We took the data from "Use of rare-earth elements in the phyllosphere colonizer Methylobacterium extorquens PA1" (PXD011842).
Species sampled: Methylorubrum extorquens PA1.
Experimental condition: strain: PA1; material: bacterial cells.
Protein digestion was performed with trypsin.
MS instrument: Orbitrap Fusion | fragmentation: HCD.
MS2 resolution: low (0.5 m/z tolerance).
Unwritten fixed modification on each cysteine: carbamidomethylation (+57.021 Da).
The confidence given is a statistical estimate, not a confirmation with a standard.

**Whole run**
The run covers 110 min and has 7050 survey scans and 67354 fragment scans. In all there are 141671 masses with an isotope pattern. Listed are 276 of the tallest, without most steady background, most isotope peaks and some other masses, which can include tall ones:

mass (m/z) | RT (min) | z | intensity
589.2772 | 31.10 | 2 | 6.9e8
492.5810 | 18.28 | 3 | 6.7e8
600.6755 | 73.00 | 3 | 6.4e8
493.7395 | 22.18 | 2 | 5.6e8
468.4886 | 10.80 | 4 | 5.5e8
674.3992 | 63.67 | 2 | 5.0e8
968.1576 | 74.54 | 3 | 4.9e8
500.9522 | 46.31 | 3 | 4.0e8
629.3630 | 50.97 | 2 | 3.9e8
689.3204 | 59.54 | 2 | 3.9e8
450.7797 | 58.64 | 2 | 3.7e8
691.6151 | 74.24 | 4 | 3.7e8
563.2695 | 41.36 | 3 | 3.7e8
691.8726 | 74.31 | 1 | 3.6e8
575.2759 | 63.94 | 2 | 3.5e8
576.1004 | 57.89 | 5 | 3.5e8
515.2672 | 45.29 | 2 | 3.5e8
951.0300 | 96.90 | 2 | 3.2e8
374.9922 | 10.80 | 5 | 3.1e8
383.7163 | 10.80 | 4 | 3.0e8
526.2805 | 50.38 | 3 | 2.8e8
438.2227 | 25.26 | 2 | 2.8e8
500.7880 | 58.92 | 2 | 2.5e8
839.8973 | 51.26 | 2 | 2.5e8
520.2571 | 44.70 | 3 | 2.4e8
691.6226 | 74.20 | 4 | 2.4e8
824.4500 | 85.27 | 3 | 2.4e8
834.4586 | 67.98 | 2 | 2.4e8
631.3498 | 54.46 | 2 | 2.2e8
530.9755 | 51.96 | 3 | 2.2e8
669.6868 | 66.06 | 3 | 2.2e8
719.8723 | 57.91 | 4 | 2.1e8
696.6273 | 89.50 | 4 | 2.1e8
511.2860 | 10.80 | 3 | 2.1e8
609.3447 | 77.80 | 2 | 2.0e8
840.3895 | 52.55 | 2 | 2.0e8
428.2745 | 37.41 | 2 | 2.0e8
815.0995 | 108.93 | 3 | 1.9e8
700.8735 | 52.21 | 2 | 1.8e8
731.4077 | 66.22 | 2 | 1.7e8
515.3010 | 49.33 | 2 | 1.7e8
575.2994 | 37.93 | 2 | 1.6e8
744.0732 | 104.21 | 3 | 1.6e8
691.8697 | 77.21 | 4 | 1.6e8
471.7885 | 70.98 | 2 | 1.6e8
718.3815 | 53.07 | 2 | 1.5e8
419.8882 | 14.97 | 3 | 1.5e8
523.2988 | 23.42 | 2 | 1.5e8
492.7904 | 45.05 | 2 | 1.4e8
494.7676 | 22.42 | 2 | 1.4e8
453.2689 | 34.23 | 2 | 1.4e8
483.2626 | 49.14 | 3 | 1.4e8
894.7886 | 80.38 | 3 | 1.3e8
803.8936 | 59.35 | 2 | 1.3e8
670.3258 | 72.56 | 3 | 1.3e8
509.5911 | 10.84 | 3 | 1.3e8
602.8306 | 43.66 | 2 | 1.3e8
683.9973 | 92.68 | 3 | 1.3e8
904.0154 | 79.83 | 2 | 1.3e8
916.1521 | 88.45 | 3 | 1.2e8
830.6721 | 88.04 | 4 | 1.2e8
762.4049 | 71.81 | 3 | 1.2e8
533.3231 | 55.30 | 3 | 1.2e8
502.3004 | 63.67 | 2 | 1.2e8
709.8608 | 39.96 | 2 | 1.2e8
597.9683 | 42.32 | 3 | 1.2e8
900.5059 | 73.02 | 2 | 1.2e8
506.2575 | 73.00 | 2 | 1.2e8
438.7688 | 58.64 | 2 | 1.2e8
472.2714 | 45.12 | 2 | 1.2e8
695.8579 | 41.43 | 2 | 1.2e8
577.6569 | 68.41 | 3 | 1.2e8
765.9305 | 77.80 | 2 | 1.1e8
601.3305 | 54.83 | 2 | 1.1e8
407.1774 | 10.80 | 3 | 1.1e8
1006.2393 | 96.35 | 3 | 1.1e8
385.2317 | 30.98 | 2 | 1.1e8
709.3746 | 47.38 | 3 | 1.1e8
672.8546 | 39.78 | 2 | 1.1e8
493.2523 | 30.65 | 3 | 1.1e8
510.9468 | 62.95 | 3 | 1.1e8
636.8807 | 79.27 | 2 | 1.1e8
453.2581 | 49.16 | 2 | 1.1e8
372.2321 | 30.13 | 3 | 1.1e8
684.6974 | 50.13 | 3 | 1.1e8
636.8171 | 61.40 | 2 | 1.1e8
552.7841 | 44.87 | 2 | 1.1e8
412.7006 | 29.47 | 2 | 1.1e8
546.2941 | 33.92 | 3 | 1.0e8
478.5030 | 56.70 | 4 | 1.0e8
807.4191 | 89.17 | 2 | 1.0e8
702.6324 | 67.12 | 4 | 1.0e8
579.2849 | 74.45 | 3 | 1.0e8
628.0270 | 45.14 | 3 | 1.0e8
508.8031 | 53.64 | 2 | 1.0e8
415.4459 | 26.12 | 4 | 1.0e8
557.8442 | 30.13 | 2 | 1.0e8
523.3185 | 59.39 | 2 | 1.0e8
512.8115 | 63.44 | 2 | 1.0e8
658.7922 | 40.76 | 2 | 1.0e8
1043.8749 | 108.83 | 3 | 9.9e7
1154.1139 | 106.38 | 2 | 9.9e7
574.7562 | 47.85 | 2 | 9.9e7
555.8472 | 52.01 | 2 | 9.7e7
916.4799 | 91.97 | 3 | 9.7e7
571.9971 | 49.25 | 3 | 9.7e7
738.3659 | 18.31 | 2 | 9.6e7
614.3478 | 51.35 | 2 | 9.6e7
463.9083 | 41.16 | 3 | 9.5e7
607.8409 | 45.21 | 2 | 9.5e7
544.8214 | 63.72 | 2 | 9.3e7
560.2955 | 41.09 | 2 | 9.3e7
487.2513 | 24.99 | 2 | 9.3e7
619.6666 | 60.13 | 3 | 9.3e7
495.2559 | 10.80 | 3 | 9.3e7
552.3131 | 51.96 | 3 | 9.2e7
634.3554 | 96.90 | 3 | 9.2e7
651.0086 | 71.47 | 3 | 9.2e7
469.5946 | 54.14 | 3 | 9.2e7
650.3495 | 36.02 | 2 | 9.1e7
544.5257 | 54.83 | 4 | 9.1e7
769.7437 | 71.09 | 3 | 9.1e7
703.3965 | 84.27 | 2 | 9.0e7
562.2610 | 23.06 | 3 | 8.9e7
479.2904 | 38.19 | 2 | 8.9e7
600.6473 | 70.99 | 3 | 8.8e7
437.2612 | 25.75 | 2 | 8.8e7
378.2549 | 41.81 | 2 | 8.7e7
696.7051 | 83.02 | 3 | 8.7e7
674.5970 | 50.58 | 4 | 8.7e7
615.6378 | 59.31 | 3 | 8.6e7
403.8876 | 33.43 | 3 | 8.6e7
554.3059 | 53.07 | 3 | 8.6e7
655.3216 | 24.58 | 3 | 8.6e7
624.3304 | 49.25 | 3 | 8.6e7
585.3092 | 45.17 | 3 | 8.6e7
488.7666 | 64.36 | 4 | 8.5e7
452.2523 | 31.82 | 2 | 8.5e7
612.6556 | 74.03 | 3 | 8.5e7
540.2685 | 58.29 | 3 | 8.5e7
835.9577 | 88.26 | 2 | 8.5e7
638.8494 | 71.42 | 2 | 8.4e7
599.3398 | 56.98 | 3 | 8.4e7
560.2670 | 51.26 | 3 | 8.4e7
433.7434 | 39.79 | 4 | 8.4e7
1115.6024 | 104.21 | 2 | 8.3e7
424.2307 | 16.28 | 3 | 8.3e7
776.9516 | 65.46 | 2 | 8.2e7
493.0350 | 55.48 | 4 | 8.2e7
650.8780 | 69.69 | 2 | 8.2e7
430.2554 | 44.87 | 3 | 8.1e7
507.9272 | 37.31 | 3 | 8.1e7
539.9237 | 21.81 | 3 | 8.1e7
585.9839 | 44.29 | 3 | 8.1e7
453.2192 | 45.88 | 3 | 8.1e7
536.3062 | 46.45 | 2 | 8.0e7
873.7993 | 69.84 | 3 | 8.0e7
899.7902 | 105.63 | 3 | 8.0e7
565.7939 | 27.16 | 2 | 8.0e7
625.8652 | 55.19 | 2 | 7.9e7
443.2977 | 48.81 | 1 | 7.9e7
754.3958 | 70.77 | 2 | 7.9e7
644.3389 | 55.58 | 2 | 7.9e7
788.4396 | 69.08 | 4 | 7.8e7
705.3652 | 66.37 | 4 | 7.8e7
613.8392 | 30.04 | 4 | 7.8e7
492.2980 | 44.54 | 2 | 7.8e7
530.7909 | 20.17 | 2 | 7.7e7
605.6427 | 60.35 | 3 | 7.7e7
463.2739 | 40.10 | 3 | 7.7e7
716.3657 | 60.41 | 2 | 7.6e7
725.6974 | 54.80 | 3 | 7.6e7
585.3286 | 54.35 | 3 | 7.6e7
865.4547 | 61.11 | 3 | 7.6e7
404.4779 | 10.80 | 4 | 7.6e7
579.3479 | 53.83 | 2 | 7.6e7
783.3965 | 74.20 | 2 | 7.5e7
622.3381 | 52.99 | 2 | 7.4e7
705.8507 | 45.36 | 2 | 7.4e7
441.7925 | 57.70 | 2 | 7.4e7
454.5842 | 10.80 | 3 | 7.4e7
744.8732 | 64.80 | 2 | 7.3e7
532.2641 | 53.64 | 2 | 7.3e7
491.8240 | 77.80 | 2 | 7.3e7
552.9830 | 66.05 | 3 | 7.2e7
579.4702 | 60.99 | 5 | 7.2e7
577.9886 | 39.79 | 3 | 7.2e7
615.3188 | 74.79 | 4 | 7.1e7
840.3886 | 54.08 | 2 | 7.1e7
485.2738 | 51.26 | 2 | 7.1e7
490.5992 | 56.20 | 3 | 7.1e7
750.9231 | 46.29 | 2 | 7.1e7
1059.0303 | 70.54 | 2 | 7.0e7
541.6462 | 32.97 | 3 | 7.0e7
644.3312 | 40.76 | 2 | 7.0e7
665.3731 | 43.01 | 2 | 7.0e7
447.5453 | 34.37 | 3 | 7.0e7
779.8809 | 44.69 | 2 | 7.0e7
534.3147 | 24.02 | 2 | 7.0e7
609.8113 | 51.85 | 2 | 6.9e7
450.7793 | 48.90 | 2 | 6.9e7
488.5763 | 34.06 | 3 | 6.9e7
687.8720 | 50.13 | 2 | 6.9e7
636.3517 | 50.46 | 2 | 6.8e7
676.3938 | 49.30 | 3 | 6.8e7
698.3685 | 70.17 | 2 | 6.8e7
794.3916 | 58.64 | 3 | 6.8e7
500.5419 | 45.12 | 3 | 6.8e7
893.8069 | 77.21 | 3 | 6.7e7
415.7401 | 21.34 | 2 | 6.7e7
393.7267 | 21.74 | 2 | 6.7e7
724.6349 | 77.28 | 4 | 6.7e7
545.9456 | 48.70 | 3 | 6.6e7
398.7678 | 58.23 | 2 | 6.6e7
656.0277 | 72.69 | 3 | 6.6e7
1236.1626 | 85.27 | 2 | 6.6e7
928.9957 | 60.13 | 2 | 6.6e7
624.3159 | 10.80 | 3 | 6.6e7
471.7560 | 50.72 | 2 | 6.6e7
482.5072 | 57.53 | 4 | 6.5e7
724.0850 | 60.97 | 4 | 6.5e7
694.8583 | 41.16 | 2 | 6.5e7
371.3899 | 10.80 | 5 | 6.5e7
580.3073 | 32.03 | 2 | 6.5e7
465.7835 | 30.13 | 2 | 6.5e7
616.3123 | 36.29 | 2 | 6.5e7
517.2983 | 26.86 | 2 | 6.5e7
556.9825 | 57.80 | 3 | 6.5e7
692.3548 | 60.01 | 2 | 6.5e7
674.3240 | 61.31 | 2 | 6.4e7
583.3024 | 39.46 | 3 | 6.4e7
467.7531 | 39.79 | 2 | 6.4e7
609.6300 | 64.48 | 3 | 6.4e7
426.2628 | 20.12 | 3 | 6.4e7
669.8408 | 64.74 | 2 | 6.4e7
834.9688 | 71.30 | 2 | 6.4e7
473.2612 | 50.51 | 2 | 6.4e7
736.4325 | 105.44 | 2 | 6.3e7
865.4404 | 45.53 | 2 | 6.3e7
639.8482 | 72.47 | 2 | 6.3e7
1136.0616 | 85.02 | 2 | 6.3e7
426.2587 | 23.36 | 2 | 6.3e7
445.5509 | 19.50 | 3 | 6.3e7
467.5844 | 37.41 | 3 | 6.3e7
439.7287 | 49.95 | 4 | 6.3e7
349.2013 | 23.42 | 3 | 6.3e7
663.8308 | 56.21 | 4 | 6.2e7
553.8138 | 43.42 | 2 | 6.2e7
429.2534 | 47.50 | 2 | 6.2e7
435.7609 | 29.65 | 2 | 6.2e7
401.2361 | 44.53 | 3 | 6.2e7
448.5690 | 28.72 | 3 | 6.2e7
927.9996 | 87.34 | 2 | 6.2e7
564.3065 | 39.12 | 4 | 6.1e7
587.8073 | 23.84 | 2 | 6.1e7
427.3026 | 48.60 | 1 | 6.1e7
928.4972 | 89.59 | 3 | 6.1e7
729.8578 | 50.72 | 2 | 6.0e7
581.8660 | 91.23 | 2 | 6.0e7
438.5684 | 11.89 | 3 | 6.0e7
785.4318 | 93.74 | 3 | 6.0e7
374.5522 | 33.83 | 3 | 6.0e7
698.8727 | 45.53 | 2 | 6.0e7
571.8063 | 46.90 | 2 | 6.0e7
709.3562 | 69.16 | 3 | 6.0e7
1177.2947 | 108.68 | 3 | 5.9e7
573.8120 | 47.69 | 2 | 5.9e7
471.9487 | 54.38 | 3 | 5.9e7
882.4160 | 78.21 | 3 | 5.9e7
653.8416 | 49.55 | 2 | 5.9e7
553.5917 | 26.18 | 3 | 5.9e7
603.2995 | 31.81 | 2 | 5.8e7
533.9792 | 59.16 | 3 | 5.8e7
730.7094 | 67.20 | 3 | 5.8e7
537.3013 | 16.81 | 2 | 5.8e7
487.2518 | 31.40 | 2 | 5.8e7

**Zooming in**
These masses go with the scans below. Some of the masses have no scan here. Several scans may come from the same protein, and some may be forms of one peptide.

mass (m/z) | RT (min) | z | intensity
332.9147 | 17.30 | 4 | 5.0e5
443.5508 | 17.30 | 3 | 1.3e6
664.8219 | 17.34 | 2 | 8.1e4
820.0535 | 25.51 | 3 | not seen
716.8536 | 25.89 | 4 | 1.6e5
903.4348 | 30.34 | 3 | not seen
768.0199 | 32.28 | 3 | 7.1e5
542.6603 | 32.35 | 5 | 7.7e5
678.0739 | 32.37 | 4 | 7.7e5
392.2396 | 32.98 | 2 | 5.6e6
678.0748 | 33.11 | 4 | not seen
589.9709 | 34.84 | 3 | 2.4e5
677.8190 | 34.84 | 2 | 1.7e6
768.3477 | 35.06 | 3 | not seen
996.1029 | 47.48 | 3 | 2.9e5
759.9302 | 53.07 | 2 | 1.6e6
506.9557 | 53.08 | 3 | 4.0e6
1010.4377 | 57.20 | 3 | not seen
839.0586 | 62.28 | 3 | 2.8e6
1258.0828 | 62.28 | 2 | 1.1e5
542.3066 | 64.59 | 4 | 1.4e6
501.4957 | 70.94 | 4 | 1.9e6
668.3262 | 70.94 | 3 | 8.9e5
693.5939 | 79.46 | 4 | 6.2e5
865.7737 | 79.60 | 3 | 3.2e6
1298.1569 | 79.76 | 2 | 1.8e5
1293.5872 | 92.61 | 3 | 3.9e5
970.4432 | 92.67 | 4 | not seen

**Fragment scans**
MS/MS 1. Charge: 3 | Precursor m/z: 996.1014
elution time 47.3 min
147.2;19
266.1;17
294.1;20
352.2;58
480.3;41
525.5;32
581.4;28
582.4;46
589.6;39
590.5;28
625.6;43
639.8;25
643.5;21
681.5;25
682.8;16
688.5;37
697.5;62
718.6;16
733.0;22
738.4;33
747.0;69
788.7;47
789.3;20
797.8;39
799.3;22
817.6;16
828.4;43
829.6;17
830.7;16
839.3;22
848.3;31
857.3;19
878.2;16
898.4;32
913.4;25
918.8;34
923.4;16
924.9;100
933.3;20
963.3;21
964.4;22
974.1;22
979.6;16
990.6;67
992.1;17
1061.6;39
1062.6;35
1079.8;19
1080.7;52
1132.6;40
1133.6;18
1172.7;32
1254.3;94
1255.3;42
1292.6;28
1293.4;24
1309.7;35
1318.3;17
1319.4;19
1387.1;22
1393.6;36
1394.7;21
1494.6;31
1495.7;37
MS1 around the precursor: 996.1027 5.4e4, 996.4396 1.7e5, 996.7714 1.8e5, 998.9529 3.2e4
Top hit: TIHQYGQPDHSEVTTCAYCGVGCAFK
Posterior probability: 99%
Interpreted peaks: y1 at 147.2, y2 at 294.1, b3 at 352.2, b4 at 480.3, y4 at 525.5, y5 at 582.4, b10^2 at 589.6, b5 at 643.5, y6 at 681.5, b12^2 or y12^2 at 697.5, y7 at 738.4, b13^2 at 747.0, y14^2 or b14^2 at 797.8, b7 at 828.4, b15^2 at 848.3, y8 at 898.4, y24^3 at 924.9, b17^2 at 963.3, y17^2 at 974.1, y9 at 1061.6, y19^2 at 1079.8, y10 at 1132.6, y10 iso1 at 1133.6, y21^2 at 1172.7, y22^2 at 1254.3, y11 at 1292.6, y11 iso1 at 1293.4, y23^2 at 1318.3, y12 or b12 at 1393.6, y13 at 1494.6

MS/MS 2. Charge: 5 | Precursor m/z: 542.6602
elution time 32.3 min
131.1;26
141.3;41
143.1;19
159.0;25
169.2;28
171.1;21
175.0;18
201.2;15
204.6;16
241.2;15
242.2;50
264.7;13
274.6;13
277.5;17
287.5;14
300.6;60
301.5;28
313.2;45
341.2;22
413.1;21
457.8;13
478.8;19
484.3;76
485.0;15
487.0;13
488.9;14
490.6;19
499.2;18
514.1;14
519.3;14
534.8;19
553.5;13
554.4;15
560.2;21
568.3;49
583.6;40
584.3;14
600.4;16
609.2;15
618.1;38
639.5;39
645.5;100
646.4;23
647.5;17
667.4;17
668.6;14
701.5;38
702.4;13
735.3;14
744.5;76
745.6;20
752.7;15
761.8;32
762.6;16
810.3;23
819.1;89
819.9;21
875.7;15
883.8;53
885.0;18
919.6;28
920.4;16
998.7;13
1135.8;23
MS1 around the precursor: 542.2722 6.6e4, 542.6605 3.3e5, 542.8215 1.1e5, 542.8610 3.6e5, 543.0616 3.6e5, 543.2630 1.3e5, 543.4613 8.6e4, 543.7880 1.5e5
Top hit: GTPASCTTPAEN[+0.9840]GMVVHTQTDKLHR
Posterior probability: 85%
Interpreted peaks: a2 at 131.1, b2 at 159.0, y1 at 175.0, y4 at 553.5, y9^2 at 568.3, y10^2 at 618.1, y17^3 at 645.5, y11^2 at 667.4, y13^2 at 761.8, y14^2 at 819.1, y15^2 at 883.8, y8 at 998.7, y9 at 1135.8

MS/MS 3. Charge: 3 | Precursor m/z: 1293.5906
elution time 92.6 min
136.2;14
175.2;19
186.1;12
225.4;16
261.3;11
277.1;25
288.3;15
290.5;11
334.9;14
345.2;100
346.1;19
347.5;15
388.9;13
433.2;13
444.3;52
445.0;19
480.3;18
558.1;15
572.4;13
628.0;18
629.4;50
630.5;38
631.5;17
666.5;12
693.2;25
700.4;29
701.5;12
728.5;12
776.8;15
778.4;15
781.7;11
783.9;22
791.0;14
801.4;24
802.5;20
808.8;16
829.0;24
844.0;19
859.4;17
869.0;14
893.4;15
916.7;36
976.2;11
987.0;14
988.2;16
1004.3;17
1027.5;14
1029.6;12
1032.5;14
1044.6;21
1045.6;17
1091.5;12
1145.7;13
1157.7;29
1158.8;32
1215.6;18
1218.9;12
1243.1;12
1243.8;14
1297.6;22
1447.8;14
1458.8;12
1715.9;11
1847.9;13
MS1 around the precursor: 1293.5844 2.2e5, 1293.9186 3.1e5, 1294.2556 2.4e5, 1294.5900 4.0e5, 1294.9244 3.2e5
Top hit: GVMELYISDHPLDCLTCAANGDCELQDTAGQVGLR
Posterior probability: 90%
Interpreted peaks: Y immonium at 136.2, y1 at 175.2, y2 at 288.3, y3 at 345.2, y4 at 444.3, y5 at 572.4, y6 at 629.4, b6 at 693.2, y7 at 700.4, y7 iso1 at 701.5, a7 at 778.4, y14^2 at 781.7, y8 at 801.4, b8 at 893.4, y9 at 916.7, y10-NH3 at 1027.5, b18-H2O^2 at 1029.6, y10 at 1044.6, y10 iso1 at 1045.6, y11 at 1157.7

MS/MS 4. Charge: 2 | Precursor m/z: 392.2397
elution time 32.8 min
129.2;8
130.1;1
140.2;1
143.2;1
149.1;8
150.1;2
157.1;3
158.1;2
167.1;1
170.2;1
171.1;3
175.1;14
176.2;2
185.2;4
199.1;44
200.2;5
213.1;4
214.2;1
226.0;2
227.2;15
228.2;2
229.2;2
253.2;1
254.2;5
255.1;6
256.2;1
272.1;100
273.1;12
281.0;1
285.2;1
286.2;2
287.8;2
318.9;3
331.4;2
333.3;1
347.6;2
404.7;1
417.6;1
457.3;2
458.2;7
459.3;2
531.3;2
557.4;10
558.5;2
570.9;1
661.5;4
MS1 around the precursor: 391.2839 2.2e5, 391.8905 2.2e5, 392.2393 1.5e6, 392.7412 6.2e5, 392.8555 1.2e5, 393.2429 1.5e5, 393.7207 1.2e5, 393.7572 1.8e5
Top hit: LIVADPR
Posterior probability: 90%
Interpreted peaks: y1-H2O at 157.1, y1 at 175.1, a2 at 199.1, b2 at 227.2, y2-H2O at 254.2, y2-NH3 at 255.1, y2 at 272.1, y4 at 458.2, y4 iso1 at 459.3, y5 at 557.4, y5 iso1 at 558.5

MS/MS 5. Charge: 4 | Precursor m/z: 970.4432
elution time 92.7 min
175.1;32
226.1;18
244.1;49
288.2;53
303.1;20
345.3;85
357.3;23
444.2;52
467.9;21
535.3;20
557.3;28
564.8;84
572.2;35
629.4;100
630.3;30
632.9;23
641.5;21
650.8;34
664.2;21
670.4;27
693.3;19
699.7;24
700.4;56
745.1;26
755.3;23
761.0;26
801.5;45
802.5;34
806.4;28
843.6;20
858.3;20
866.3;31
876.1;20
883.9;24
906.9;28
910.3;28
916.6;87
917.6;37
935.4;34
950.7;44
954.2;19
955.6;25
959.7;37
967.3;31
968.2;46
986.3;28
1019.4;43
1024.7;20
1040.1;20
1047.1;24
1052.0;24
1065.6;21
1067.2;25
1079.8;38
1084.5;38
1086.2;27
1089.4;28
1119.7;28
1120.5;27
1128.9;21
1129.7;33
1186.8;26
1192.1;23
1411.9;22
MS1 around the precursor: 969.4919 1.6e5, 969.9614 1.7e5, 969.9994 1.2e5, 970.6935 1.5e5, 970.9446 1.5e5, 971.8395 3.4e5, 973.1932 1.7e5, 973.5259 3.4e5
The same neutral mass as scan 3, at another charge and at about the same time. Shared peaks include scan 3's y1, y3, y4, y5, y6, y7, y8 and y9.
Top hit: GVMELYISDHPLDCLTCAANGDCELQDTAGQVGLR
Posterior probability: 90%
Interpreted peaks: y1 at 175.1, y2 or b3 at 288.2, y3 at 345.3, y4 at 444.2, y5 at 572.2, y6 at 629.4, y6 iso1 at 630.3, b6 at 693.3, y7 at 700.4, y8 at 801.5, b7 at 806.4, y9 at 916.6, y9 iso1 at 917.6

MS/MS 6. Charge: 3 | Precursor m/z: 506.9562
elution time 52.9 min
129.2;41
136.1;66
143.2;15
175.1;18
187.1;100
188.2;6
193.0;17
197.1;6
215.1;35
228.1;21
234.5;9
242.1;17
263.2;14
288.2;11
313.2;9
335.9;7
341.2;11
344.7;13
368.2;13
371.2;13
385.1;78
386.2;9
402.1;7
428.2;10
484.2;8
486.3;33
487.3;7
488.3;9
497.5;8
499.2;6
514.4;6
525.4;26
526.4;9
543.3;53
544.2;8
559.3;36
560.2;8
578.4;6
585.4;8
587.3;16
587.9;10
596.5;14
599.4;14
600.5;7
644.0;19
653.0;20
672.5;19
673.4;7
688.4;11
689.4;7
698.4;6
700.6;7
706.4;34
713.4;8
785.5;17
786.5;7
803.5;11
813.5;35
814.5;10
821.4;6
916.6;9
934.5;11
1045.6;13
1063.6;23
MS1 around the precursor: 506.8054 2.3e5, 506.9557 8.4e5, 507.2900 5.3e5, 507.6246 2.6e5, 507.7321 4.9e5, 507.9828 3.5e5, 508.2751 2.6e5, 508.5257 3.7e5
Top hit: TLIKEIDYGTPIR
Posterior probability: 99%
Interpreted peaks: Y immonium at 136.1, y1 at 175.1, a2 at 187.1, b2-H2O at 197.1, b2 at 215.1, y2 at 288.2, y6-H2O^2 at 344.7, y3 at 385.1, y3 iso1 at 386.2, y7-H2O^2 at 402.1, y4 at 486.3, y4 iso1 at 487.3, y5-H2O at 525.4, y5-H2O iso1 at 526.4, y5 at 543.3, y5 iso1 at 544.2, b10-H2O^2 or b10-NH3^2 at 559.3, b5 at 585.4, y10-H2O^2 at 587.3, y10^2 at 596.5, y11-H2O^2 at 644.0, y11^2 at 653.0, y6-H2O at 688.4, b6 at 698.4, y12-H2O^2 at 700.6, y6 at 706.4, b7 at 813.5, b7 iso1 at 814.5, y7 at 821.4, y8 at 934.5, y9-H2O at 1045.6, y9 at 1063.6

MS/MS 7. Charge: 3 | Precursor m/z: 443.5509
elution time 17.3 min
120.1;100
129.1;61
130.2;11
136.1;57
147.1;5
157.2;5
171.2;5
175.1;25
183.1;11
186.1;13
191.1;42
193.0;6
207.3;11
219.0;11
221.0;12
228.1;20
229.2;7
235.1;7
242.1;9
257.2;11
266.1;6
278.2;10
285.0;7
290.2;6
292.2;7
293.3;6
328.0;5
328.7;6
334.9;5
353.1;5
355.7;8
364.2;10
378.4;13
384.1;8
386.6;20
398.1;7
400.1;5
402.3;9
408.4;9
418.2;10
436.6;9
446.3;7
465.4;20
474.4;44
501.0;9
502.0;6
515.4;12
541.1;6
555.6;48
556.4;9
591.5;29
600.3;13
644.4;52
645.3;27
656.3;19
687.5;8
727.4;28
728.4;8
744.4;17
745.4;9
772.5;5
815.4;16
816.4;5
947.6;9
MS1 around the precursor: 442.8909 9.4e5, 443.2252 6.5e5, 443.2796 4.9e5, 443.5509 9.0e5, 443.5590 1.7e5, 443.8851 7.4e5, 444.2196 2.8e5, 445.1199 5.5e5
Top hit: FAYGYATHKDR
Posterior probability: 99%
Interpreted peaks: F immonium at 120.1, Y immonium at 136.1, y1-H2O at 157.2, y1 at 175.1, a2 at 191.1, b2 at 219.0, y4^2 at 278.2, y2 at 290.2, y6^2 or b3-H2O at 364.2, y3 at 418.2, y8-H2O^2 at 465.4, y8^2 at 474.4, y9^2 at 555.6, y10^2 at 591.5, y5 at 656.3, y6 at 727.4, y6 iso1 at 728.4, y8 at 947.6

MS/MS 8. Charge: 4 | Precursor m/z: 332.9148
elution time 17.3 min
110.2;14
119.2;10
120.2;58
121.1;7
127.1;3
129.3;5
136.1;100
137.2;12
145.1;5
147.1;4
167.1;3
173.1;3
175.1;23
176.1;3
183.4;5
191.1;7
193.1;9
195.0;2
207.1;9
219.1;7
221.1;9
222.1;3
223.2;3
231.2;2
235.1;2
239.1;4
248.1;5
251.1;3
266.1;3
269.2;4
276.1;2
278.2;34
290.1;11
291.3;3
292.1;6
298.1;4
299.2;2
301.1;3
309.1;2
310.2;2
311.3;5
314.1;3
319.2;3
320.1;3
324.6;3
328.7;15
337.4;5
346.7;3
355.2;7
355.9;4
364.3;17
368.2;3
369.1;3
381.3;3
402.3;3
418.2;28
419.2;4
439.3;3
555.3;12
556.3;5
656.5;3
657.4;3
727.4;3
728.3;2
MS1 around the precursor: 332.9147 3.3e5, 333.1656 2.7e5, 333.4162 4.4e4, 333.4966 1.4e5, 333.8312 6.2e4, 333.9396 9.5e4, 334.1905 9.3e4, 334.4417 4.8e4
Same neutral mass as scan 7, in a different charge state and at about the same time. Recurring here: scan 7's b2, y1, y2, y3, y4^2 and y6.
Top hit: FAYGYATHKDR
Posterior probability: 99%
Interpreted peaks: F immonium at 120.2, Y immonium at 136.1, y1 at 175.1, a2 at 191.1, b2 at 219.1, y4^2 at 278.2, y2 at 290.1, y6^2 at 364.3, y3 at 418.2, y3 iso1 at 419.2, y4 at 555.3, y4 iso1 at 556.3, y6 at 727.4

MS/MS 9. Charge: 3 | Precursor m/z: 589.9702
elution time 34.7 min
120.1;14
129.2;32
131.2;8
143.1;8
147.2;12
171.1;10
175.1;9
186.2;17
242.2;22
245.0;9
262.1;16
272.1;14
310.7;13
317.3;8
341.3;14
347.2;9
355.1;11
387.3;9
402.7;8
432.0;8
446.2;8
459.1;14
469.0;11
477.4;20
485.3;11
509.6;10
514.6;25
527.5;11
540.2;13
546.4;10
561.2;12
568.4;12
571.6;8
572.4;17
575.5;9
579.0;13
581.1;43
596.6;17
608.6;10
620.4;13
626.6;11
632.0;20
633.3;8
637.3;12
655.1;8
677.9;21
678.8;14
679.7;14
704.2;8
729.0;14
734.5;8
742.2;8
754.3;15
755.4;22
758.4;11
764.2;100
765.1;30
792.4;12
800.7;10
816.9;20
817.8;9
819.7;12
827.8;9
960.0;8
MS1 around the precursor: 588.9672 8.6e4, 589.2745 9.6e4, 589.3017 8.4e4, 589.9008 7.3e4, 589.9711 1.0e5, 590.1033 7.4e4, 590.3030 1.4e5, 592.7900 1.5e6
Top hit: IQATYGRDSVGGITSSR
Posterior probability: 99%
Interpreted peaks: y1 at 175.1, b2 at 242.2, y2 at 262.1, y6^2 at 310.7, y12^2 at 596.6, y6 at 620.4, y13^2 at 677.9, b15^2 at 754.3, y15^2 at 764.2, y16^2 at 827.8

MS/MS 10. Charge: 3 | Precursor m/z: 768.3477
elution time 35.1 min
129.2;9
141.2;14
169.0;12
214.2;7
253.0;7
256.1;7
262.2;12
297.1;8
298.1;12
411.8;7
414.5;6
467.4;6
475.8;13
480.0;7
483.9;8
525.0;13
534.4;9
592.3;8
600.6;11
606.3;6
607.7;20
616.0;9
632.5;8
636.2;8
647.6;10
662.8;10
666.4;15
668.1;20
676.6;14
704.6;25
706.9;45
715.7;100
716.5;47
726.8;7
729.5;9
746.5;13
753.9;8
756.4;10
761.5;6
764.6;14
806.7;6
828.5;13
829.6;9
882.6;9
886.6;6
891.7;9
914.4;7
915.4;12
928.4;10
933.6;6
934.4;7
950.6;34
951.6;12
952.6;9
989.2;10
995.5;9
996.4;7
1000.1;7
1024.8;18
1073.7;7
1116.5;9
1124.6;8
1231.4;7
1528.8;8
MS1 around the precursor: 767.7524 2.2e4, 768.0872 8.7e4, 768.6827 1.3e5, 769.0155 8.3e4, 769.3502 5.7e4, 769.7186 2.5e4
Top hit: GTPASCTTPAEN[+0.9840]GMVVHTQTDK
Posterior probability: 25%
Interpreted peaks: y1-H2O at 129.2, b2-H2O at 141.2, b3 at 256.1, y2 at 262.2, y5 at 592.3, y11^2 at 616.0, y13-H2O^2 at 706.9, y13^2 or y20^3 at 715.7, y6 or b15-H2O^2 at 729.5, y14^2 at 764.6, y7 at 828.5, y18^2 at 989.2, y19^2 at 1024.8

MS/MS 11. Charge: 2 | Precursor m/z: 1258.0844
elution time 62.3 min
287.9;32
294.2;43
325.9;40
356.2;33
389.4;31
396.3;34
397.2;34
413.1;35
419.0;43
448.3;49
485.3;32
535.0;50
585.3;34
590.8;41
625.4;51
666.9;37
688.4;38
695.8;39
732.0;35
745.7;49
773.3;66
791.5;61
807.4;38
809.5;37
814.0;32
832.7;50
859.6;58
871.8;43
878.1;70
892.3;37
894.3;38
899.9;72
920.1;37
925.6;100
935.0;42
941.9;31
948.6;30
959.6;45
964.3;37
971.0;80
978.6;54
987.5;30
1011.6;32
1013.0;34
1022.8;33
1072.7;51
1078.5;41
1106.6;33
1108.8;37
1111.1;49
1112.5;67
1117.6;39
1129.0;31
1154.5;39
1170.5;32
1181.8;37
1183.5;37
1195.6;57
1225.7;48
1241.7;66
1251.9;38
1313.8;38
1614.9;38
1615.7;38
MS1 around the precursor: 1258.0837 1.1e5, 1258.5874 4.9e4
Top hit: VCHSPTGYGLMSTLGTSAGTQDFK
Posterior probability: 90%
Interpreted peaks: y2 at 294.2, b9 at 959.6, y10 at 1011.6, b10 at 1072.7, y12 at 1225.7

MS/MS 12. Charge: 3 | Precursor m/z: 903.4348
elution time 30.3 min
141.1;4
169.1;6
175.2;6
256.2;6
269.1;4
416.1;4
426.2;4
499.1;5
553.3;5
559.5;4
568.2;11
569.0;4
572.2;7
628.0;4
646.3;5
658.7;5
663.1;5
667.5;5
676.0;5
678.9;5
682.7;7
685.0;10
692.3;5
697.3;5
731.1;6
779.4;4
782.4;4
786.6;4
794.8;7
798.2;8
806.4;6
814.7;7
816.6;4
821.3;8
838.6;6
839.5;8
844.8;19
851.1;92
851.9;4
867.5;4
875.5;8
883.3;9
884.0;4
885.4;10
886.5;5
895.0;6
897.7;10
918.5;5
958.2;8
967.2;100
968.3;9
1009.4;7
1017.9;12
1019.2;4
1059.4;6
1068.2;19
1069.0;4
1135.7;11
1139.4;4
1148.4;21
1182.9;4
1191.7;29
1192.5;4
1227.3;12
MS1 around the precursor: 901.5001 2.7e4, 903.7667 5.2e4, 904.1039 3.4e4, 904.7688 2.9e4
Compared with scan 2, this peptide measures about 0.98 Da lighter. The peaks in common include scan 2's y1, y4, y9, y9^2 and y15^2.
Top hit: GTPASCTTPAENGMVVHTQTDKLHR
Posterior probability: 99%
Interpreted peaks: b2-H2O at 141.1, y1 at 175.2, b3 at 256.2, y4 at 553.3, y9^2 at 568.2, y23^3 at 851.1, y15^2 at 883.3, y16^2 at 918.5, y17^2 at 967.2, y18^2 at 1017.9, y19^2 at 1068.2, y9 at 1135.7, y20^2 at 1148.4, y21^2 at 1191.7, y22^2 at 1227.3

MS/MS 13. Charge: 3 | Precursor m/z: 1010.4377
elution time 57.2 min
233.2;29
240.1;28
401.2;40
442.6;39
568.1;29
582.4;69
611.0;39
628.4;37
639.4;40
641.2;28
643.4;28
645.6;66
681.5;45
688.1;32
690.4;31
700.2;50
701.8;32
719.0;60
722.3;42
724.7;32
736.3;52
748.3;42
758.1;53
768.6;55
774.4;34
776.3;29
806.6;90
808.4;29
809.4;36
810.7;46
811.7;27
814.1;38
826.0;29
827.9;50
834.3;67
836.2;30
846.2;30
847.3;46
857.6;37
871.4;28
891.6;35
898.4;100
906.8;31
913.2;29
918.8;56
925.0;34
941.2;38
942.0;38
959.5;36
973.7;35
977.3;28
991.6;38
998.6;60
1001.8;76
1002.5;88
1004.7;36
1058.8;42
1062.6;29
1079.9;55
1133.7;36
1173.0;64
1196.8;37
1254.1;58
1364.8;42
Top hit: no reliable match

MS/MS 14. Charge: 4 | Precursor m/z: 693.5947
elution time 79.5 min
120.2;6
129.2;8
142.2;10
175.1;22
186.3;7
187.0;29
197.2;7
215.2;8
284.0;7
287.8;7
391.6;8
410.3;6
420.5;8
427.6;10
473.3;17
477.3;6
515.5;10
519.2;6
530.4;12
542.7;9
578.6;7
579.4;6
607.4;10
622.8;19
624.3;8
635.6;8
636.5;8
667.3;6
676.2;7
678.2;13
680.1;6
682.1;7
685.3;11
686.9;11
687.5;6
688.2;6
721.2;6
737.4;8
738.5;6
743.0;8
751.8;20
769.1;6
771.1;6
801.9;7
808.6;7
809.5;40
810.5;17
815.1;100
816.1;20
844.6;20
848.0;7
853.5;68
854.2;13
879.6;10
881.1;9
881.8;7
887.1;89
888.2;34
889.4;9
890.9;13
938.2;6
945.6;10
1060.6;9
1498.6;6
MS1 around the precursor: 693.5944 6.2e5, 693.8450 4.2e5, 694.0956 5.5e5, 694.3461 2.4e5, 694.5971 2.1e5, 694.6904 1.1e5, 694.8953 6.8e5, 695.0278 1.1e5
Top hit: ITDPWREVSWEEAINHAASEFKR
Posterior probability: 99%
Interpreted peaks: F immonium at 120.2, y1 at 175.1, b2-H2O at 197.2, b2 at 215.2, y8^2 at 473.3, y9^2 at 530.4, b9^2 at 542.7, y11^2 at 622.8, y12-H2O^2 at 678.2, y12^2 at 686.9, y6 at 737.4, y13^2 at 751.8, y7 at 808.6, y20^3 at 815.1, y14^2 at 844.6, b14-H2O^2 at 848.0, y21^3 at 853.5, y22^3 at 887.1, y8 at 945.6

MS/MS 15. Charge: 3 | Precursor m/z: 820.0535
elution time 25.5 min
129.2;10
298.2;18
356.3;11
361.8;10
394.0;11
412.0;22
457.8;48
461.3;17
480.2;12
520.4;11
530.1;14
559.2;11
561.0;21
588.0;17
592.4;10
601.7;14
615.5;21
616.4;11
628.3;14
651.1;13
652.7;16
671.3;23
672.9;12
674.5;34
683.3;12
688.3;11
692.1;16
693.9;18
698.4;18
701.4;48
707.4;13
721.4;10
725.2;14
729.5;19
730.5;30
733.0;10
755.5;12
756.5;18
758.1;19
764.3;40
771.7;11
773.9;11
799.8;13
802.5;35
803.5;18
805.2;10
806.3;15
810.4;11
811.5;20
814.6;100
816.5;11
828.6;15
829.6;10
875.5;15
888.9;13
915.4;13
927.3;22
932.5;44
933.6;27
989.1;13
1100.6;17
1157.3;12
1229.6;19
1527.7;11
Top hit: RGTPASCTTPAENGMVVHTQTDK
Posterior probability: 99%
Interpreted peaks: a1 or y1-H2O at 129.2, b3-NH3 at 298.2, b9-H2O^2 at 457.8, y9^2 at 530.1, y5 at 592.4, b12^2 or y11^2 at 615.5, y19^3 at 683.3, b14-H2O^2 at 692.1, y6 at 729.5, b7 at 730.5, y14^2 at 764.3, b22^3 at 771.7, y7-H2O at 810.4, y7-NH3 at 811.5, y15^2 at 814.6, y7 at 828.6, y7 iso1 at 829.6, b9-NH3 at 915.4, b9 at 932.5, b9 iso1 at 933.6, b11 at 1100.6, y11 or b12 at 1229.6

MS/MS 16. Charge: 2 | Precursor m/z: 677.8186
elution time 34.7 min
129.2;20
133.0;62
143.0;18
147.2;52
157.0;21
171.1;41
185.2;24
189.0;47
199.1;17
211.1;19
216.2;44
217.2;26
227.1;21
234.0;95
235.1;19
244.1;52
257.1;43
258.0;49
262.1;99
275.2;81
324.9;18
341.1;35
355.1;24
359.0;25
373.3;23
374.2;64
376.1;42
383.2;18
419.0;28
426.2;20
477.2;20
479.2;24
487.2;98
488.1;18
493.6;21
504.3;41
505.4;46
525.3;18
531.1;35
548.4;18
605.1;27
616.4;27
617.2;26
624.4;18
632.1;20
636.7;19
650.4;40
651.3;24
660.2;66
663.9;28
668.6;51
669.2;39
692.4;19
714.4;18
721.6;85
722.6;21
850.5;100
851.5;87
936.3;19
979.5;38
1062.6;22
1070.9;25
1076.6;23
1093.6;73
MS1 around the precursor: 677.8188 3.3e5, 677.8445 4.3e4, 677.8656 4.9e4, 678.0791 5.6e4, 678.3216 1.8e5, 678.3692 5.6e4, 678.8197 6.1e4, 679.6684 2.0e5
Top hit: CTNEEAYLVQK
Posterior probability: 99%
Interpreted peaks: y1-H2O at 129.2, a1 at 133.0, y1 at 147.2, a2 at 234.0, b2-H2O at 244.1, y2-H2O at 257.1, b2 at 262.1, y2 at 275.2, b3-NH3 at 359.0, y3 at 374.2, b3 at 376.1, a4 at 477.2, y4 at 487.2, b4 at 505.4, b5-H2O at 616.4, y5 at 650.4, prec-H2O^2 at 668.6, y6 at 721.6, y6 iso1 at 722.6, y7 at 850.5, y8 at 979.5, b9-H2O at 1062.6, y9-NH3 at 1076.6, y9 at 1093.6

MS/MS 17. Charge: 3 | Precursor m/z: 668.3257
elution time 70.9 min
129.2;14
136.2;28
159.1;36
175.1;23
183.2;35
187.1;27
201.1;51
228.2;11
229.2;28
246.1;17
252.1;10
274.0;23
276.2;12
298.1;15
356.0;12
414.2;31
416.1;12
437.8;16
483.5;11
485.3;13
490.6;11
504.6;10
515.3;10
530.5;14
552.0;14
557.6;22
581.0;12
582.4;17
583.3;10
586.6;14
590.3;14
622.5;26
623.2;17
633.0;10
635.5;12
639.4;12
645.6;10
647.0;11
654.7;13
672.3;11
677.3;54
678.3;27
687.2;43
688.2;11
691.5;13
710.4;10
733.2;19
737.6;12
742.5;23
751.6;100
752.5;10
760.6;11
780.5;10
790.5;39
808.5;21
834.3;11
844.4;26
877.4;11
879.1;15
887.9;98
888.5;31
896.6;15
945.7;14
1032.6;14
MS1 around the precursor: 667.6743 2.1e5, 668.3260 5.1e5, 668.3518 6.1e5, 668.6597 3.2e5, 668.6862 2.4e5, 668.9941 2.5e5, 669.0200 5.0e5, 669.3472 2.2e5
Against scan 14, the neutral mass is about 768.39 Da lighter. The peaks in common include that scan's y6, y7, y8, y9^2, y11^2, y12^2, y13^2 and y14^2.
Top hit: EVSWEEAINHAASEFKR
Posterior probability: 99%
Interpreted peaks: W immonium at 159.1, y1 at 175.1, a2 at 201.1, b2 at 229.2, b3-H2O at 298.1, y9^2 at 530.5, y11^2 at 622.5, y12^2 at 687.2, y6 at 737.6, y13^2 at 751.6, y7-H2O at 790.5, y7 at 808.5, y14^2 at 844.4, y15^2 at 887.9, y8 at 945.7

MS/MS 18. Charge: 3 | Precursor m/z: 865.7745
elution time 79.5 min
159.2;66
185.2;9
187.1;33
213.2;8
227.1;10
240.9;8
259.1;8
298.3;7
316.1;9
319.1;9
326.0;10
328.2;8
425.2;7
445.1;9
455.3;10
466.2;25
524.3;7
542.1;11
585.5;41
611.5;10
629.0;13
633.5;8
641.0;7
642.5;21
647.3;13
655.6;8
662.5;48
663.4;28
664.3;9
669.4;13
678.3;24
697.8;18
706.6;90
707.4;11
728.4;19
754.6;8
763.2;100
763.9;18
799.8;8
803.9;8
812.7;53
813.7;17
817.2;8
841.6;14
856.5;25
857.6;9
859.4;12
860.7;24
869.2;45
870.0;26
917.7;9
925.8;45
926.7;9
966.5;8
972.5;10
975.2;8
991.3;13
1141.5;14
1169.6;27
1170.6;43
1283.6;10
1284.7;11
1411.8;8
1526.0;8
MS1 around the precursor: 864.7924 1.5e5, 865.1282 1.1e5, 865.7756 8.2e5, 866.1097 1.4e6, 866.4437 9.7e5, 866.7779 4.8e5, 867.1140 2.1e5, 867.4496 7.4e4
Top hit: SVEESDVILVIGANPTDGHPVFGSR
Posterior probability: 99%
Interpreted peaks: a2 at 159.2, b2 at 187.1, b3-H2O at 298.3, b3 at 316.1, y3 at 319.1, b4 at 445.1, y4 at 466.2, y16^3 at 542.1, y11^2 at 585.5, y12-H2O^2 at 633.5, y12^2 at 642.5, b6 at 647.3, y6 at 662.5, y13^2 at 678.3, y14-NH3^2 or y14-H2O^2 at 697.8, y14^2 at 706.6, b7-H2O at 728.4, y15^2 at 763.2, y16^2 at 812.7, y8 at 856.5, y8 iso1 at 857.6, b8 at 859.4, y17^2 at 869.2, y18^2 at 925.8, b9 at 972.5, y19^2 at 975.2, y11 at 1169.6, y12 at 1283.6, y14 at 1411.8

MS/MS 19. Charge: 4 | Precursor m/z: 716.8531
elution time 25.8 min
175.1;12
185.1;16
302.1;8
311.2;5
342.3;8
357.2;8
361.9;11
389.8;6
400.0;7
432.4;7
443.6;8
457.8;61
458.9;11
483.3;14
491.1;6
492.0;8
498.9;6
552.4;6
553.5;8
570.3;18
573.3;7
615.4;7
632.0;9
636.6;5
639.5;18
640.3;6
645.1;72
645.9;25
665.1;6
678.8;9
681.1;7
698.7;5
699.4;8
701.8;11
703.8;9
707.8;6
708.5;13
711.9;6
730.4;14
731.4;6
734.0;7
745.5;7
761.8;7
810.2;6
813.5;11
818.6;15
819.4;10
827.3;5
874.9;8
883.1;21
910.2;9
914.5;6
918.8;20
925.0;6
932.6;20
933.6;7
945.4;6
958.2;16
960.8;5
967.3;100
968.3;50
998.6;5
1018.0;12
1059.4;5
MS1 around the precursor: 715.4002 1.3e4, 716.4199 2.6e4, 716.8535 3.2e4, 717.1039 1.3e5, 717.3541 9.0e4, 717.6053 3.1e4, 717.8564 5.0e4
Relative to scan 12, the neutral mass is about 156.10 Da heavier. Shared peaks include scan 12's y1, y4, y15^2, y16^2, y17^2 and y18^2.
Top hit: RGTPASCTTPAENGMVVHTQTDKLHR
Posterior probability: 99%
Interpreted peaks: y1 at 175.1, b9-H2O^2 at 457.8, b5 at 483.3, b6-H2O at 552.4, y4 at 553.5, b6 at 570.3, b12^2 at 615.4, y17^3 at 645.1, y18^3 at 678.8, b7 at 730.4, b7 iso1 at 731.4, b8-H2O at 813.5, y14^2 or y22^3 at 818.6, y15^2 at 883.1, b9-H2O at 914.5, y16^2 at 918.8, b9 at 932.6, b9 iso1 at 933.6, y17-H2O^2 at 958.2, y17^2 at 967.3, y8 at 998.6, y18^2 at 1018.0

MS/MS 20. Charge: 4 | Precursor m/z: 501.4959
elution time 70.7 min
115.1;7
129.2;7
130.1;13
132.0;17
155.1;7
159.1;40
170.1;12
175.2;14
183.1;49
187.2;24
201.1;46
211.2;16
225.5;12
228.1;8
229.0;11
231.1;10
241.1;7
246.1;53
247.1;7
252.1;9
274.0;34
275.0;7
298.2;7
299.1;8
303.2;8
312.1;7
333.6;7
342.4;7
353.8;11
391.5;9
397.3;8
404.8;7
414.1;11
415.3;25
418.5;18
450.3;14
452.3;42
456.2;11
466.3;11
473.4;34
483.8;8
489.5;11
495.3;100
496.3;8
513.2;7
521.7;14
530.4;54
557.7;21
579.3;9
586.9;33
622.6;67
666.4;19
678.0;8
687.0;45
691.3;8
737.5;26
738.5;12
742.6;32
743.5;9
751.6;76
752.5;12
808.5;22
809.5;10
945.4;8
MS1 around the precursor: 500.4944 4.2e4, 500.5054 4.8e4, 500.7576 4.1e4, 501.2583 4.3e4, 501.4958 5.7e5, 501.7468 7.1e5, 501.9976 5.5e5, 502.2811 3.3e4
The same neutral mass as scan 17, at another charge and at about the same time. Shared peaks include scan 17's y1, y6, y7, y8, y9^2, y11^2, y12^2 and y13^2.
Top hit: EVSWEEAINHAASEFKR
Posterior probability: 99%
Interpreted peaks: W immonium at 159.1, y1 at 175.2, a2 at 201.1, b2-H2O at 211.2, b2 at 229.0, b3-H2O at 298.2, y2 at 303.2, y7^2 at 404.8, y11^3 at 415.3, y3 at 450.3, y8^2 at 473.4, y9^2 at 530.4, y4 at 579.3, y10^2 at 586.9, y11^2 at 622.6, y5 at 666.4, y12-H2O^2 at 678.0, y12^2 at 687.0, y6 at 737.5, y6 iso1 at 738.5, y13^2 at 751.6, y7 at 808.5, y7 iso1 at 809.5, y8 at 945.4

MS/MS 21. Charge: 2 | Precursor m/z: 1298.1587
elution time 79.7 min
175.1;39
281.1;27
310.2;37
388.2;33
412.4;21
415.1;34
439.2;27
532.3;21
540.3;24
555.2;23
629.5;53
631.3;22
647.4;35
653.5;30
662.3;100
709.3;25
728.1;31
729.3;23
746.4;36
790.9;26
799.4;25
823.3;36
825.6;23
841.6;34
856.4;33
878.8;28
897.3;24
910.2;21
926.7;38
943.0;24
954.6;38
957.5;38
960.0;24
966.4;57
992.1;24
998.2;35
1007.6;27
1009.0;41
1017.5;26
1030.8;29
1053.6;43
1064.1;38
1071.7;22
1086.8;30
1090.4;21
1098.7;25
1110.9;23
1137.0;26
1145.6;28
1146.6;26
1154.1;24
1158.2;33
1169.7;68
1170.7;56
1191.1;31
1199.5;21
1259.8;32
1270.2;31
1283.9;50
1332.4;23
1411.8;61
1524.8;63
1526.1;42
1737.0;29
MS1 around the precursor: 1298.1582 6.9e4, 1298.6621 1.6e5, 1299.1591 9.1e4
The same neutral mass as scan 18, at another charge and at about the same time. The peaks in common include that scan's b6, y6, y8, y11, y12 and y14.
Top hit: SVEESDVILVIGANPTDGHPVFGSR
Posterior probability: 98%
Interpreted peaks: y1 at 175.1, b5 at 532.3, b6 at 647.4, y6 at 662.3, b7 at 746.4, y7 at 799.4, y8 at 856.4, b9-H2O at 954.6, b10-H2O at 1053.6, b10 at 1071.7, y11 at 1169.7, y11 iso1 at 1170.7, y12 at 1283.9, y14 at 1411.8, y15 at 1524.8, y17 at 1737.0

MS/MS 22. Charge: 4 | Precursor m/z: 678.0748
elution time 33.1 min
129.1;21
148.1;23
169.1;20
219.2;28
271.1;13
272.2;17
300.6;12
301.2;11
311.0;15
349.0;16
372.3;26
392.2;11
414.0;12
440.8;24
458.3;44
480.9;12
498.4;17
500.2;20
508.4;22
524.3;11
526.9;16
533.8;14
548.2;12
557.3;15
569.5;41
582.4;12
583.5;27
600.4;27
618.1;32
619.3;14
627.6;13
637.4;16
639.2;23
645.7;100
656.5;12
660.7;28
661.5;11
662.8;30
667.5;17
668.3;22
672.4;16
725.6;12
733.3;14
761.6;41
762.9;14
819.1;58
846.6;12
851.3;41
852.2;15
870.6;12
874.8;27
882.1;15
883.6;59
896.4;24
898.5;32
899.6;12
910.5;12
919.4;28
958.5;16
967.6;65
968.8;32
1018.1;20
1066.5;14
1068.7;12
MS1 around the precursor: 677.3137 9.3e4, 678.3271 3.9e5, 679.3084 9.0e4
Same neutral mass as scan 2, at another charge. The peaks in common include scan 2's y10^2, y11^2, y13^2, y14^2, y15^2 and y17^3.
Top hit: GTPASCTTPAEN[+0.9840]GMVVHTQTDKLHR
Posterior probability: 65%
Could also be: GTPASCTTPAENGMVVHTQ[+0.9840]TDKLHR [30%]
The peaks do not settle the modification site.
Interpreted peaks for the leading candidate: b5 at 414.0, y10^2 at 618.1, y17^3 at 645.7, y11^2 at 667.5, y5 at 668.3, y12^2 at 733.3, y13^2 at 761.6, y14^2 at 819.1, y23^3 at 851.3, y15^2 at 883.6, y16^2 at 919.4, y17^2 at 967.6, y18^2 at 1018.1, y19^2 at 1068.7

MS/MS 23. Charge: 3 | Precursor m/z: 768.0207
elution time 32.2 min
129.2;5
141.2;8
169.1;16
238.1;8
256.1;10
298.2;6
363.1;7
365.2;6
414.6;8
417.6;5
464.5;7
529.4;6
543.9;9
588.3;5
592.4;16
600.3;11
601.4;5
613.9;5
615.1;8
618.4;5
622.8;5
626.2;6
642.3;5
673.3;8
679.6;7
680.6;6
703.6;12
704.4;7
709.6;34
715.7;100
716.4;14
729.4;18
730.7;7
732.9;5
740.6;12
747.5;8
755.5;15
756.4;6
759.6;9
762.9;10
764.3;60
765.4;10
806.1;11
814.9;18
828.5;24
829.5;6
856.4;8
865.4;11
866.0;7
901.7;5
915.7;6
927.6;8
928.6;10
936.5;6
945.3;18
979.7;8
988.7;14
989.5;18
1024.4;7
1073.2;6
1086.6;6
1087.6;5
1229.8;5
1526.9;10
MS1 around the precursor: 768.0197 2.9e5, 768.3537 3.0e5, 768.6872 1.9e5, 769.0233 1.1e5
Against scan 15, the neutral mass is about 156.10 Da lighter. Recurring here: scan 15's y5, y6, y7, y14^2 and y15^2.
Top hit: GTPASCTTPAENGMVVHTQTDK
Posterior probability: 99%
Interpreted peaks: y1-H2O at 129.2, b2-H2O at 141.2, b3 at 256.1, y3 at 363.1, y6^2 at 365.2, y8^2 at 464.5, y5 at 592.4, b13-H2O^2 at 613.9, b13^2 at 622.8, b14-H2O^2 at 679.6, y20-H2O^3 at 709.6, y13^2 at 715.7, y6 at 729.4, y14^2 at 764.3, y15^2 at 814.9, y7 at 828.5, y7 iso1 at 829.5, y16^2 at 865.4, y8 at 927.6, y17^2 at 945.3, y18-H2O^2 at 979.7, y18^2 at 988.7, y11 at 1229.8, y14 at 1526.9

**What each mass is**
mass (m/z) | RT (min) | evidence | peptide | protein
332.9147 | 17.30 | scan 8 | FAYGYATHKDR | Formate dehydrogenase subunit alpha (A0A1S1P3A3)
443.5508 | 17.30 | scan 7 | FAYGYATHKDR | Formate dehydrogenase subunit alpha (A0A1S1P3A3)
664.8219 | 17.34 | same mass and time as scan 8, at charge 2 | FAYGYATHKDR | Formate dehydrogenase subunit alpha (A0A1S1P3A3)
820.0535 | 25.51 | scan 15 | RGTPASCTTPAENGMVVHTQTDK | Formate dehydrogenase subunit alpha (A0A1S1P3A3)
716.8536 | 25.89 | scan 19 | RGTPASCTTPAENGMVVHTQTDKLHR | Formate dehydrogenase subunit alpha (A0A1S1P3A3)
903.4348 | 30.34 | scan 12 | GTPASCTTPAENGMVVHTQTDKLHR | Formate dehydrogenase subunit alpha (A0A1S1P3A3)
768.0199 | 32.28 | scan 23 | GTPASCTTPAENGMVVHTQTDK | Formate dehydrogenase subunit alpha (A0A1S1P3A3)
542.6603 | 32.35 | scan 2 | GTPASCTTPAEN[+0.9840]GMVVHTQTDKLHR | Formate dehydrogenase subunit alpha (A0A1S1P3A3)
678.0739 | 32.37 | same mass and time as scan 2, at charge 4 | GTPASCTTPAEN[+0.9840]GMVVHTQTDKLHR | Formate dehydrogenase subunit alpha (A0A1S1P3A3)
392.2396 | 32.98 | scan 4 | LIVADPR | Formate dehydrogenase subunit alpha (A0A1S1P3A3)
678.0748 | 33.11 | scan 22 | GTPASCTTPAEN[+0.9840]GMVVHTQTDKLHR (site uncertain) | Formate dehydrogenase subunit alpha (A0A1S1P3A3)
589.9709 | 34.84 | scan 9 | IQATYGRDSVGGITSSR | Formate dehydrogenase subunit alpha (A0A1S1P3A3)
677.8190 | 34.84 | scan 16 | CTNEEAYLVQK | Formate dehydrogenase subunit alpha (A0A1S1P3A3)
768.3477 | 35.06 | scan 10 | GTPASCTTPAEN[+0.9840]GMVVHTQTDK (only a guess) | Formate dehydrogenase subunit alpha (A0A1S1P3A3), if the peptide is right
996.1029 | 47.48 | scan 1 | TIHQYGQPDHSEVTTCAYCGVGCAFK | Formate dehydrogenase subunit alpha (A0A1S1P3A3)
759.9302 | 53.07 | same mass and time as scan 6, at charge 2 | TLIKEIDYGTPIR | Formate dehydrogenase subunit alpha (A0A1S1P3A3)
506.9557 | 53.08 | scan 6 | TLIKEIDYGTPIR | Formate dehydrogenase subunit alpha (A0A1S1P3A3)
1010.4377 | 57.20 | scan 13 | unassigned | -
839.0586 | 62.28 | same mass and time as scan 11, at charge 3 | VCHSPTGYGLMSTLGTSAGTQDFK | Formate dehydrogenase subunit alpha (A0A1S1P3A3)
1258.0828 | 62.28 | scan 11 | VCHSPTGYGLMSTLGTSAGTQDFK | Formate dehydrogenase subunit alpha (A0A1S1P3A3)
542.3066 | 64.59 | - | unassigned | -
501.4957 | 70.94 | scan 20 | EVSWEEAINHAASEFKR | Formate dehydrogenase subunit alpha (A0A1S1P3A3)
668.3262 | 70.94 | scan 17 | EVSWEEAINHAASEFKR | Formate dehydrogenase subunit alpha (A0A1S1P3A3)
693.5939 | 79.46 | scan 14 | ITDPWREVSWEEAINHAASEFKR | Formate dehydrogenase subunit alpha (A0A1S1P3A3)
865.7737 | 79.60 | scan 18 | SVEESDVILVIGANPTDGHPVFGSR | Formate dehydrogenase subunit alpha (A0A1S1P3A3)
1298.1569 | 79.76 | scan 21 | SVEESDVILVIGANPTDGHPVFGSR | Formate dehydrogenase subunit alpha (A0A1S1P3A3)
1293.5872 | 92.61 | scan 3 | GVMELYISDHPLDCLTCAANGDCELQDTAGQVGLR | Formate dehydrogenase subunit alpha (A0A1S1P3A3)
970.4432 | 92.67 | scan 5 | GVMELYISDHPLDCLTCAANGDCELQDTAGQVGLR | Formate dehydrogenase subunit alpha (A0A1S1P3A3)

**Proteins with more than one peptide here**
- Scans 1, 2, 3, 4, 5, 6, 7, 8, 9, 11, 12, 14, 15, 16, 17, 18, 19, 20, 21, 22 and 23: 15 peptides of Formate dehydrogenase subunit alpha (BK022_05315, A0A1S1P3A3, Methylorubrum extorquens). These scans cover residues 2-14, 74-99, 103-137, 234-259, 289-299, 309-359, 376-424 and 435-441 of its 950 residues. Scan 10 may belong here too.